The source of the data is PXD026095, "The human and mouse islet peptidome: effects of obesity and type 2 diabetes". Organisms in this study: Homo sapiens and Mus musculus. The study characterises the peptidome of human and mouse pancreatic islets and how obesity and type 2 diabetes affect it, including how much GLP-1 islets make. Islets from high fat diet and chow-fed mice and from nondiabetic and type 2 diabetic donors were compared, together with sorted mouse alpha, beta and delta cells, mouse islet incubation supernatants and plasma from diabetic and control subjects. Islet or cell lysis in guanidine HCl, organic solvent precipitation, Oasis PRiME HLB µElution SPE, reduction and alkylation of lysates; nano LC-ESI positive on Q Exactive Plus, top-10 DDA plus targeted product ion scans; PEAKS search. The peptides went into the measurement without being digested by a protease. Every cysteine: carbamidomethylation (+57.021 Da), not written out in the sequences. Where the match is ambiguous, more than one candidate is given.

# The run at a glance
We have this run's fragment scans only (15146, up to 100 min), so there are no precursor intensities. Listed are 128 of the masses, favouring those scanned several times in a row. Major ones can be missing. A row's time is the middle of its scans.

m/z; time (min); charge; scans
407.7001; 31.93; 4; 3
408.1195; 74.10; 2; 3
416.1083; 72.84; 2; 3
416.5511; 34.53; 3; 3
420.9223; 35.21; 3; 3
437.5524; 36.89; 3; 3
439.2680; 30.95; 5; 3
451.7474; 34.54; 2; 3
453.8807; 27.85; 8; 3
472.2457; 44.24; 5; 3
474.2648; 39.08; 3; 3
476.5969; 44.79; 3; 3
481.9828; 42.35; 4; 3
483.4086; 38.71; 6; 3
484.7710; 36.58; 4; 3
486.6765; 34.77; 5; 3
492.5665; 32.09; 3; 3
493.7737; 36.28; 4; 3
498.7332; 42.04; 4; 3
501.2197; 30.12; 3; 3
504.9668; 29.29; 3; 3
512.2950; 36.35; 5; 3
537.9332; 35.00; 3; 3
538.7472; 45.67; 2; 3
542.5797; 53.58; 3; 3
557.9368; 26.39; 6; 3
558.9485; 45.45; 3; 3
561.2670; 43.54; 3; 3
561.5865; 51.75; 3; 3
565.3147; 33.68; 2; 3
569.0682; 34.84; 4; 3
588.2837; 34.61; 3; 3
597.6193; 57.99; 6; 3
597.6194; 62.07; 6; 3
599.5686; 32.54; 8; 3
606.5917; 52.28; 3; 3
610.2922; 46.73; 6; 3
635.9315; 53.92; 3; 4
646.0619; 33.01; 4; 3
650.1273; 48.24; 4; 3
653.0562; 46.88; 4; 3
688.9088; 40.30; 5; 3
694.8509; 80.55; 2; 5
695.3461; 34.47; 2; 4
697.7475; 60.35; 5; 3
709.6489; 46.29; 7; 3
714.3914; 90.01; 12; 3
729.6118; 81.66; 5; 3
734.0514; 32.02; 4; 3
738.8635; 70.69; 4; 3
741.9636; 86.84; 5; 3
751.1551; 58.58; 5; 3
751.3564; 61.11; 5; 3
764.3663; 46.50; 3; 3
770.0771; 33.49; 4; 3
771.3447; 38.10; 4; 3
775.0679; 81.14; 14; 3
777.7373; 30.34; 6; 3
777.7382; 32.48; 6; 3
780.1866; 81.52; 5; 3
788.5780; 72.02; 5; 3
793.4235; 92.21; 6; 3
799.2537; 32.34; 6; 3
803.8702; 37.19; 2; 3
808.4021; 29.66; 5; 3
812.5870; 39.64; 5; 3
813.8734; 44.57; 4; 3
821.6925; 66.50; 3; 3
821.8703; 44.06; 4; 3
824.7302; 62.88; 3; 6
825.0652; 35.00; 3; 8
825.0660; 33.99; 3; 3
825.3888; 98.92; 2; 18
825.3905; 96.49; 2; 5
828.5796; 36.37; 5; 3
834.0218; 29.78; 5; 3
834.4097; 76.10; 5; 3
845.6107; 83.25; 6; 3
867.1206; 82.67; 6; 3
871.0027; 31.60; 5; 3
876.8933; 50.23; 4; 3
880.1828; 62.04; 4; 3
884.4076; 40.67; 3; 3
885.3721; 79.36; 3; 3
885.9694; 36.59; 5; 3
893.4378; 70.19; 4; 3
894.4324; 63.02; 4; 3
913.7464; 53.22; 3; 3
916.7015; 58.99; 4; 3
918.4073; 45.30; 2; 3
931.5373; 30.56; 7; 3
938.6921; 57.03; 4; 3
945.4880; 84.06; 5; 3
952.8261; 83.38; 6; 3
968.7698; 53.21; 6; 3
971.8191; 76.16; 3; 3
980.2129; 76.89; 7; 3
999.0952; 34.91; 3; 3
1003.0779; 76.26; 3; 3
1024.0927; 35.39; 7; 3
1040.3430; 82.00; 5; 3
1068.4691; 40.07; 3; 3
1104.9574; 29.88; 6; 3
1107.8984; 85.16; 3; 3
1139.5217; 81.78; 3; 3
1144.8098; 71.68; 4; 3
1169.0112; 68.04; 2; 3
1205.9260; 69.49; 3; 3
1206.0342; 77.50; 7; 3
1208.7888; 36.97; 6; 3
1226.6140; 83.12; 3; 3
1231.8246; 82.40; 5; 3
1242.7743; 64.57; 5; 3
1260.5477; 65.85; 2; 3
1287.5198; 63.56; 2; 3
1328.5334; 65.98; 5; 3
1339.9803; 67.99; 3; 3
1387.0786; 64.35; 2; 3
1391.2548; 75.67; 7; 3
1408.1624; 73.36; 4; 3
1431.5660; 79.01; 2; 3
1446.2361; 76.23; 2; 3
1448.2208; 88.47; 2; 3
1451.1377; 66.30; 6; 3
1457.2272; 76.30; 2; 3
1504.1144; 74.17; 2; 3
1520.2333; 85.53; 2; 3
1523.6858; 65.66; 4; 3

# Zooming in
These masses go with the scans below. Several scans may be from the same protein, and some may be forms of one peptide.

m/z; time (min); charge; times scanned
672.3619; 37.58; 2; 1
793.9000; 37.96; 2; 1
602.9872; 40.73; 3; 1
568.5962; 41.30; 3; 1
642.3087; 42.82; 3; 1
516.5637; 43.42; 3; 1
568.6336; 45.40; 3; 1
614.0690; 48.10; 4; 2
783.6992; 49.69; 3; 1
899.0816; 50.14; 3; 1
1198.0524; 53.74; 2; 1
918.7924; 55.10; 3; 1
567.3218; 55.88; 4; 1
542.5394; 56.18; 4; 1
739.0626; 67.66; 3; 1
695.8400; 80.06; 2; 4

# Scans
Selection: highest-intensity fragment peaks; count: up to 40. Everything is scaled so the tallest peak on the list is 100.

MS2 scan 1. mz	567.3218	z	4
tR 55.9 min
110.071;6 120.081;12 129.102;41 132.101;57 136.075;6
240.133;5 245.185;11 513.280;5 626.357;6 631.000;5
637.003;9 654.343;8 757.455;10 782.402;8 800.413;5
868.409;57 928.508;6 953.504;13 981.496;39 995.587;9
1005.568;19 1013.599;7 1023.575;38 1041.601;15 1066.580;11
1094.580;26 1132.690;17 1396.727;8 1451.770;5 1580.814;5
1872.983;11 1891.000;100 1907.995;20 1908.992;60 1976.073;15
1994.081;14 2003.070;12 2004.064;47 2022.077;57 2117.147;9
Assigned peaks: 132.10 (y1) | 245.19 (y2) | 513.28 (int IQRD) | 637.00 (b16^3) | 654.34 (b6-H2O) | 757.46 (y6) | 782.40 (b7-H2O) | 800.41 (b7) | 928.51 (b8) | 1023.58 (b9-H2O) | 1396.73 (b12) | 1891.00 (b16-H2O) | 1908.99 (b16) | 1994.08 (a17) | 2004.06 (b17-H2O) | 2022.08 (b17) | 2117.15 (b18-H2O)
Best candidate: EAKETLQKLPEEIQRDILL 90%
Protein: Mannosyl-oligosaccharide 1,2-alpha-mannosidase IA (MAN1A1, P33908, Homo sapiens)

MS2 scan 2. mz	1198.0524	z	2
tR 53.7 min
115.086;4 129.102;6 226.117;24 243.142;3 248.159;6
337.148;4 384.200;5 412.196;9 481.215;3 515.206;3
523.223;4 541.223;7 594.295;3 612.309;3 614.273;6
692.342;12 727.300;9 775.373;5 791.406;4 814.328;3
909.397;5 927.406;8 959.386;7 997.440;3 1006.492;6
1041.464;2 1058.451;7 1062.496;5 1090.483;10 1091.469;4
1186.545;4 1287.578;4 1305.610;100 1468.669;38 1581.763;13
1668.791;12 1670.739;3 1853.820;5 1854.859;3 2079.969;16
Assigned peaks: 226.12 (int PQ) | 248.16 (y2) | 412.20 (int PQW) | 515.21 (int PSDSQ) | 541.22 (b5) | 612.31 (int PQWSL) | 614.27 (int PSDSQV) | 692.34 (y6) | 727.30 (b6) | 775.37 (int PQWSLY) | 791.41 (y7) | 814.33 (b7) | 909.40 (b8-H2O) | 927.41 (b8) | 1006.49 (y9) | 1090.48 (b9) | 1287.58 (y12-H2O) | 1305.61 (y12) | 1468.67 (y13) | 1581.76 (y14) | 1668.79 (y15) | 1854.86 (y16) | 2079.97 (y18)
Best candidate: ADEPQWSLYPSDSQVSEEVKT 99%
Protein: Secretogranin-1 (CHGB, P05060, Homo sapiens)

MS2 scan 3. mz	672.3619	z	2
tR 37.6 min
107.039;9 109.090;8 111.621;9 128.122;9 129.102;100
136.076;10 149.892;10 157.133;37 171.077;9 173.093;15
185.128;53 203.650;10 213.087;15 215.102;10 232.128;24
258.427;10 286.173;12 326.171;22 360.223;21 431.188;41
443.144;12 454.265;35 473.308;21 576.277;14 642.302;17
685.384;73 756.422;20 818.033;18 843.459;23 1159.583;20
Assigned peaks: 157.13 (a2) | 173.09 (int AT) | 185.13 (b2) | 213.09 (int PD) | 215.10 (y2-NH3) | 232.13 (y2) | 286.17 (b3) | 326.17 (int PDL) | 360.22 (y3) | 454.27 (int PDLK) | 473.31 (y4) | 642.30 (b7-NH3) | 685.38 (y6) | 756.42 (y7) | 843.46 (y8) | 1159.58 (y11)
Best candidate: LATNTSAPDLKNV 99%
Protein: Microtubule-associated protein 4 (MAP4, P27816, Homo sapiens)

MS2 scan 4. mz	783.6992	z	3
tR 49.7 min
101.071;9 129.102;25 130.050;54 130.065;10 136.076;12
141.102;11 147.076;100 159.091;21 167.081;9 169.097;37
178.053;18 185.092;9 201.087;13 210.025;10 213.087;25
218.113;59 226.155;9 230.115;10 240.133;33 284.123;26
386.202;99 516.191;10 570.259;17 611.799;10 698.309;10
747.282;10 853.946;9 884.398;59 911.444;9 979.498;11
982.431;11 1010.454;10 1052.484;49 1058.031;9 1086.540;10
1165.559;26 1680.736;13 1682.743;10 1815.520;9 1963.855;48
Assigned peaks: 101.07 (immonium Q) | 130.05 (y1-NH3) | 141.10 (int AP-CO) | 147.08 (y1) | 159.09 (immonium W) | 169.10 (int AP) | 185.09 (int DP-CO) | 201.09 (y2-NH3) | 213.09 (int DP) | 218.11 (y2) | 240.13 (int APA) | 284.12 (int DPA) | 386.20 (y4) | 570.26 (int PRNSD) | 611.80 (b12^2) | 884.40 (b8) | 982.43 (b19^2) | 1052.48 (b10) | 1165.56 (b11) | 1680.74 (b16) | 1963.86 (b19)
Best candidate: WGAPRNSDPALGLDDDPDAPAAQ 90%
Protein: ProSAAS (PCSK1N, Q9UHG2, Homo sapiens)

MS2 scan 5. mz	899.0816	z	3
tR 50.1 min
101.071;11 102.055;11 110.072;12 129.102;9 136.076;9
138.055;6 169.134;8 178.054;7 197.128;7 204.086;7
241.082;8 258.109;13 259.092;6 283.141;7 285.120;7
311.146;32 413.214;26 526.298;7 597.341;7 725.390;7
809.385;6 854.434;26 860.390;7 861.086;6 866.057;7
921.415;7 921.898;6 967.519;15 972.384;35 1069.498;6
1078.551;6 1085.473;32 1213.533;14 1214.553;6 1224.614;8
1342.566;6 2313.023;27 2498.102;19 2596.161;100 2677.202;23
Assigned peaks: 101.07 (immonium Q) | 102.06 (immonium E) | 110.07 (immonium H) | 169.13 (a2) | 197.13 (b2) | 241.08 (int EE-H2O) | 258.11 (int QE) | 259.09 (int EE) | 283.14 (int PGQ) | 285.12 (y2) | 413.21 (y3) | 526.30 (y4) | 597.34 (y5) | 725.39 (y6) | 854.43 (y7) | 866.06 (y23^3) | 967.52 (y8) | 972.38 (b10) | 1078.55 (y9-NH3) | 1085.47 (b11) | 1213.53 (b12) | 1224.61 (y10) | 1342.57 (b13) | 2596.16 (y23)
Best candidate: VPGQGSSEDDLQEEEQIEQAIKEH 99%
Protein: Secretogranin-2 (SCG2, P13521, Homo sapiens)

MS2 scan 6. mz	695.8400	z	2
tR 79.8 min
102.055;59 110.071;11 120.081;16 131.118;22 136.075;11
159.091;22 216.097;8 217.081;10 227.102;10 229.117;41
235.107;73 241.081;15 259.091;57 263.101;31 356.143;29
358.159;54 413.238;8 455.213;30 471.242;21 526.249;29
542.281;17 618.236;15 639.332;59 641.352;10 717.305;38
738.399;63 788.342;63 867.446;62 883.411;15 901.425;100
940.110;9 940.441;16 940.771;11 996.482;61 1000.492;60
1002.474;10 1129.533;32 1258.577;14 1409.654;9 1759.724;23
Assigned peaks: none made
Best candidate: unknown

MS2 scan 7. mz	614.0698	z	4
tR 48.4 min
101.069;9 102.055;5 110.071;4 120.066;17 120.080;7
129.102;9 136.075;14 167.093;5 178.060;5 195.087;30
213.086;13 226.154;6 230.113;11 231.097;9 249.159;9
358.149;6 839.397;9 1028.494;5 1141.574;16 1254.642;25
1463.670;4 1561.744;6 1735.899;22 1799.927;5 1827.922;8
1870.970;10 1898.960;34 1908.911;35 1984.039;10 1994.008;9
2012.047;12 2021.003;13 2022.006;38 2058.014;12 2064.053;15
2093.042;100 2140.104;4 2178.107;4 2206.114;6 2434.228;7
Assigned peaks: 101.07 (immonium Q) | 102.06 (y1-H2O) | 110.07 (immonium H) | 120.07 (y1) | 136.08 (immonium Y) | 167.09 (a2) | 195.09 (b2) | 230.11 (y2-H2O) | 231.10 (y2-NH3) | 358.15 (b3) | 1028.49 (b9) | 1141.57 (b10) | 1254.64 (b11) | 1908.91 (b17) | 1994.01 (a18) | 2022.01 (b18) | 2093.04 (b19) | 2206.11 (b20)
Best candidate: GHYGVQRTELLPGDRDNLAIQT 90%
Protein: Insulin-like growth factor-binding protein 7 (IGFBP7, Q16270, Homo sapiens)

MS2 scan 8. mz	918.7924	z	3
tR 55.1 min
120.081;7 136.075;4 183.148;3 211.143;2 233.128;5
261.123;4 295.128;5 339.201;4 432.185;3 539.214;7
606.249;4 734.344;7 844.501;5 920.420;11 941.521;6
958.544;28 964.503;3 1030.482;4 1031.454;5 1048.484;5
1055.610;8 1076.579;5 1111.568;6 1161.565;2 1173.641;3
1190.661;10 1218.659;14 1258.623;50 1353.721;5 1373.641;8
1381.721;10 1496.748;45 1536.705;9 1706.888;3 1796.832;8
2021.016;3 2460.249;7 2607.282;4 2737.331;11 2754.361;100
Assigned peaks: 120.08 (immonium F) | 136.08 (immonium Y) | 183.15 (int PL-CO) | 211.14 (int PL) | 233.13 (int PY-CO) | 261.12 (int PY) | 295.13 (y2) | 339.20 (int PLQ) | 432.19 (y3) | 539.21 (int PYYD) | 606.25 (y5) | 734.34 (y6) | 844.50 (b7) | 920.42 (y7) | 941.52 (b8-NH3) | 958.54 (b8) | 1031.45 (y8-NH3) | 1048.48 (y8) | 1161.57 (y9) | 1190.66 (a10) | 1218.66 (b10) | 1258.62 (y10) | 1353.72 (a11) | 1373.64 (y11) | 1381.72 (b11) | 1496.75 (b12) | 1536.71 (y12) | 1706.89 (b14) | 1796.83 (y14) | 2021.02 (b16) | 2460.25 (b20) | 2607.28 (b21) | 2754.36 (prec)
Best candidate: KRLGELFNPYYDPLQWKSSHFE 99%
Protein: Secretogranin-1 (CHGB, P05060, Homo sapiens)

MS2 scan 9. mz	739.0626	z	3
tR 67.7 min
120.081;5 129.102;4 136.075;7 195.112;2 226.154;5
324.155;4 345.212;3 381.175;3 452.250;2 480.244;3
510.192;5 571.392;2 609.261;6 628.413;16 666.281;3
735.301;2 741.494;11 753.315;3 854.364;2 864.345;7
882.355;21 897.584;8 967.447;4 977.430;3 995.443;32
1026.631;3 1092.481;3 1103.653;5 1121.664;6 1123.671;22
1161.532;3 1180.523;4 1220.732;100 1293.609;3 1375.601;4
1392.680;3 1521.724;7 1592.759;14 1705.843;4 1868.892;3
Assigned peaks: 195.11 (int PP) | 324.16 (int PPE) | 381.18 (int PPEG) | 480.24 (int PPEGV) | 510.19 (b5) | 571.39 (y5) | 609.26 (b6) | 628.41 (y6) | 666.28 (b7) | 735.30 (b8-H2O) | 741.49 (y7) | 753.32 (b8) | 854.36 (a9) | 864.35 (b9-H2O) | 882.36 (b9) | 897.58 (y9) | 967.45 (a10) | 977.43 (b10-H2O) | 995.44 (b10) | 1026.63 (y10) | 1092.48 (b11) | 1123.67 (y11) | 1220.73 (y12) | 1375.60 (b14)
Best candidate: AADHDVGSELPPEGVLGALLRV 99%
Protein: ProSAAS (PCSK1N, Q9UHG2, Homo sapiens)

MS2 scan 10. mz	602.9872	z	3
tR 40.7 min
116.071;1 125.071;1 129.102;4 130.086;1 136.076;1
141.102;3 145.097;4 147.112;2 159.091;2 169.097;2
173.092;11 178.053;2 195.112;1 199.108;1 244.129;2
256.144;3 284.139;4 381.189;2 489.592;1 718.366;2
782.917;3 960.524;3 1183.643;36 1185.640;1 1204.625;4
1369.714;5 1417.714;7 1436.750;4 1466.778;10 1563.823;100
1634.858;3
Assigned peaks: 129.10 (y1-H2O) | 130.09 (y1-NH3) | 141.10 (int AP-CO) | 145.10 (a2) | 147.11 (y1) | 159.09 (immonium W) | 169.10 (int AP) | 173.09 (b2) | 195.11 (int PP) | 244.13 (b3) | 256.14 (int PW-CO) | 284.14 (int PW) | 381.19 (int PPW) | 1183.64 (y12) | 1369.71 (y13) | 1417.71 (b15-NH3) | 1466.78 (y14) | 1563.82 (y15) | 1634.86 (y16)
Best candidate: TAAPPWPGGVSVRTGPEK 90%
Protein: Rab-like protein 6 (RABL6, Q3YEC7, Homo sapiens)

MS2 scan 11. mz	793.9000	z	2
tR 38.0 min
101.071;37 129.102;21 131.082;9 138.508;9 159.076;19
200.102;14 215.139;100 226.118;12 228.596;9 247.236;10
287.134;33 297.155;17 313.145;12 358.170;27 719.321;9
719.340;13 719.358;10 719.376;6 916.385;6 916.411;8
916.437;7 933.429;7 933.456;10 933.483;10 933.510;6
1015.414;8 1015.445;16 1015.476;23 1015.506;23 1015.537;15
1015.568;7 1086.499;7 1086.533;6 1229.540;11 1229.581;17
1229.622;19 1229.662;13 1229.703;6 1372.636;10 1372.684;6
Assigned peaks: 101.07 (immonium Q) | 131.08 (a2) | 159.08 (b2) | 215.14 (y2) | 226.12 (int APG) | 287.13 (b3) | 297.16 (int QAP) | 358.17 (b4) | 933.48 (y9) | 1229.62 (y12)
Best candidate: SAQAPQAPGDNHVVPV 90%
Protein: Major vault protein (MVP, Q14764, Homo sapiens)

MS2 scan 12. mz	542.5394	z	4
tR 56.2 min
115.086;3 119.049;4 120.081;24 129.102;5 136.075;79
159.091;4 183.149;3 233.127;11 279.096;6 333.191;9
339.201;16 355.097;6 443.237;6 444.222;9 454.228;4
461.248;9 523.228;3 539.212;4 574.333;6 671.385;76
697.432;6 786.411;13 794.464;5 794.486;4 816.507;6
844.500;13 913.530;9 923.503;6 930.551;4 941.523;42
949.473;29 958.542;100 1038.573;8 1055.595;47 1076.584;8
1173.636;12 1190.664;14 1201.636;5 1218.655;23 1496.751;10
Relative to scan 8, the neutral mass is about 587.23 Da lighter. Shared peaks include that scan's b7, b8, b10 and b12. Shifted by that mass: that scan's y7 to 333.19 (y2 here), y8 to 461.25 (y3 here), y9 to 574.33 (y4 here), y10 to 671.39 (y5 here), y11 to 786.41 (y6 here).
Assigned peaks: 120.08 (immonium F) | 129.10 (y1-H2O) | 136.08 (immonium Y) | 159.09 (immonium W) | 279.10 (int YD) | 333.19 (y2) | 339.20 (int PLQ) | 443.24 (y3-H2O) | 444.22 (y3-NH3) | 454.23 (int DPLQ) | 461.25 (y3) | 539.21 (int PYYD) | 574.33 (y4) | 671.39 (y5) | 697.43 (b6) | 786.41 (y6) | 816.51 (a7) | 844.50 (b7) | 930.55 (a8) | 941.52 (b8-NH3) | 949.47 (y7) | 958.54 (b8) | 1038.57 (b9-NH3) | 1055.60 (b9) | 1190.66 (a10) | 1201.64 (b10-NH3) | 1218.66 (b10) | 1496.75 (b12)
Best candidate: KRLGELFNPYYDPLQWK 99%
Protein: Secretogranin-1 (CHGB, P05060, Homo sapiens)

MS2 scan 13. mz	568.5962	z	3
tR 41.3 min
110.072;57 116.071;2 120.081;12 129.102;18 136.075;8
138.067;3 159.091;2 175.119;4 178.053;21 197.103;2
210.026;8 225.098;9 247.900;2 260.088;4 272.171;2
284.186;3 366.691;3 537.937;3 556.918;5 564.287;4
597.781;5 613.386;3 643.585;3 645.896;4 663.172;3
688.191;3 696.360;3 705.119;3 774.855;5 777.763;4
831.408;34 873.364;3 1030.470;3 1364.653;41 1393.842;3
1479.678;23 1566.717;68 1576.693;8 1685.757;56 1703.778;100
Assigned peaks: 110.07 (immonium H) | 120.08 (immonium F) | 136.08 (immonium Y) | 175.12 (y1) | 197.10 (a2) | 225.10 (b2) | 260.09 (int SDG) | 564.29 (y4-NH3) | 597.78 (y9^2) | 774.86 (y13-H2O^2) | 831.41 (y6) | 873.36 (b8) | 1364.65 (y11) | 1479.68 (y12) | 1566.72 (y13) | 1703.78 (prec)
Best candidate: HSDGIFTDSYSRYR 90%
Protein: Pituitary adenylate cyclase-activating polypeptide (ADCYAP1, P18509, Homo sapiens)

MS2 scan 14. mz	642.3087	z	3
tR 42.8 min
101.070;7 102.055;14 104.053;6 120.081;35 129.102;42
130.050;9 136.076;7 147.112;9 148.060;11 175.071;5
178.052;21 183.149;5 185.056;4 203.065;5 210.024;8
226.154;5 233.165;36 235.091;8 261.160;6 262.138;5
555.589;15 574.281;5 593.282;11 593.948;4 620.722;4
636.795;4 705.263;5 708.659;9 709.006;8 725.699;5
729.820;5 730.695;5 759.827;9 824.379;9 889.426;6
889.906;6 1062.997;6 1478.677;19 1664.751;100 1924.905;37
Assigned peaks: 101.07 (immonium Q) | 102.06 (immonium E) | 104.05 (immonium M) | 120.08 (immonium F) | 129.10 (y1-H2O) | 147.11 (y1) | 233.17 (a2) | 261.16 (b2) | 262.14 (y2) | 555.59 (y14^3) | 574.28 (y9^2) | 593.28 (y15^3) | 824.38 (y14-NH3^2) | 889.43 (y15^2) | 889.91 (b15^2) | 1478.68 (y12) | 1664.75 (y14) | 1924.91 (prec)
Best candidate: FLGEGHHRVQENQMDK 90%
Protein: Secretogranin-1 (CHGB, P05060, Homo sapiens)

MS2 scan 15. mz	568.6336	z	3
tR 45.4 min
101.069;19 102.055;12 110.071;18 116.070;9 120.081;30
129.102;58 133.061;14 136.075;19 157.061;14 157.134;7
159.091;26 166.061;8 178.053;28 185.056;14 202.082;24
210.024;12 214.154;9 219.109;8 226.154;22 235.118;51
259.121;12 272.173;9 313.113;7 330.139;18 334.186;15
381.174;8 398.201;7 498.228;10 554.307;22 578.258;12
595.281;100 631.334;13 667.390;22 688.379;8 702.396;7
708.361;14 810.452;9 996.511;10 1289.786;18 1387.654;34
Assigned peaks: 101.07 (immonium Q) | 102.06 (immonium E) | 110.07 (immonium H) | 133.06 (y1) | 159.09 (immonium W) | 185.06 (b2-NH3) | 202.08 (b2) | 313.11 (b3-NH3) | 330.14 (b3) | 334.19 (int PHV) | 498.23 (y4) | 554.31 (int PKAAW) | 578.26 (y5-NH3) | 595.28 (y5) | 631.33 (y11^2) | 667.39 (int PKAAWI) | 708.36 (y6) | 996.51 (b9)
Best candidate: SNQLPKAAWIPHVEN 99%
Protein: Secretogranin-2 (SCG2, P13521, Homo sapiens)

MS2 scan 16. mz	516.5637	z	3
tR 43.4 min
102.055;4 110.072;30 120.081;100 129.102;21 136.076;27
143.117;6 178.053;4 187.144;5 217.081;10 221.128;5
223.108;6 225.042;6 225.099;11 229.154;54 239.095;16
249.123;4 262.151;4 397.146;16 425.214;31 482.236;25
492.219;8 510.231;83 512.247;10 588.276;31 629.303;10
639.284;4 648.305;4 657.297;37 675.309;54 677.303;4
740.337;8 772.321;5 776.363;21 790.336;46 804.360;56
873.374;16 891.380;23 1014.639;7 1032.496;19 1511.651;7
Against scan 13, the neutral mass is about 156.10 Da lighter. Recurring here: scan 13's b2 and b8. Moved by the same mass: that scan's y6 to 675.31 (y5 here).
Assigned peaks: 110.07 (immonium H) | 120.08 (immonium F) | 136.08 (immonium Y) | 217.08 (int TD) | 221.13 (int FT-CO) | 225.10 (b2) | 249.12 (int FT) | 397.15 (b4) | 425.21 (y3) | 482.24 (a5) | 492.22 (b5-H2O) | 510.23 (b5) | 588.28 (y4) | 629.30 (a6) | 639.28 (b6-H2O) | 657.30 (b6) | 675.31 (y5) | 740.34 (b7-H2O) | 772.32 (y6-H2O) | 790.34 (y6) | 873.37 (b8) | 891.38 (y7)
Best candidate: HSDGIFTDSYSRY 99%
Protein: Pituitary adenylate cyclase-activating polypeptide (ADCYAP1, P18509, Homo sapiens)

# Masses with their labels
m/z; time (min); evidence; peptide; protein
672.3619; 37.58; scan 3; LATNTSAPDLKNV; MAP4
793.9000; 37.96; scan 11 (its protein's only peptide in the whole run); SAQAPQAPGDNHVVPV; MVP (rests on one peptide)
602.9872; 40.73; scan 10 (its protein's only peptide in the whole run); TAAPPWPGGVSVRTGPEK; RABL6 (rests on one peptide)
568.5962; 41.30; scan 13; HSDGIFTDSYSRYR; ADCYAP1
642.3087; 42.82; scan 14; FLGEGHHRVQENQMDK; CHGB
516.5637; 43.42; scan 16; HSDGIFTDSYSRY; ADCYAP1
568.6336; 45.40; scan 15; SNQLPKAAWIPHVEN; SCG2
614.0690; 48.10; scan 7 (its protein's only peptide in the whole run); GHYGVQRTELLPGDRDNLAIQT; IGFBP7 (rests on one peptide)
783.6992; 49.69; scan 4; WGAPRNSDPALGLDDDPDAPAAQ; PCSK1N
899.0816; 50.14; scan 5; VPGQGSSEDDLQEEEQIEQAIKEH; SCG2
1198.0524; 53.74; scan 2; ADEPQWSLYPSDSQVSEEVKT; CHGB
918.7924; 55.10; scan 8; KRLGELFNPYYDPLQWKSSHFE; CHGB
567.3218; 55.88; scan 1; EAKETLQKLPEEIQRDILL; MAN1A1
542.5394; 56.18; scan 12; KRLGELFNPYYDPLQWK; CHGB
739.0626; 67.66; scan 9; AADHDVGSELPPEGVLGALLRV; PCSK1N
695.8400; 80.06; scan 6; not assigned; -

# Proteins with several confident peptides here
- Scans 2, 8, 12 and 14: 4 peptides of Secretogranin-1 (CHGB, P05060, Homo sapiens). These scans cover residues 134-154, 440-455 and 516-537 of its 677 residues.
- Scans 4 and 9: 2 peptides of ProSAAS (PCSK1N, Q9UHG2, Homo sapiens). These scans cover residues 113-135 and 221-242 of its 260 residues.
- Scans 5 and 15: 2 peptides of Secretogranin-2 (SCG2, P13521, Homo sapiens). These scans cover residues 475-489 and 527-550 of its 617 residues.
- Scans 13 and 16: 2 peptides of Pituitary adenylate cyclase-activating polypeptide (ADCYAP1, P18509, Homo sapiens). These scans cover residues 132-145 of its 176 residues.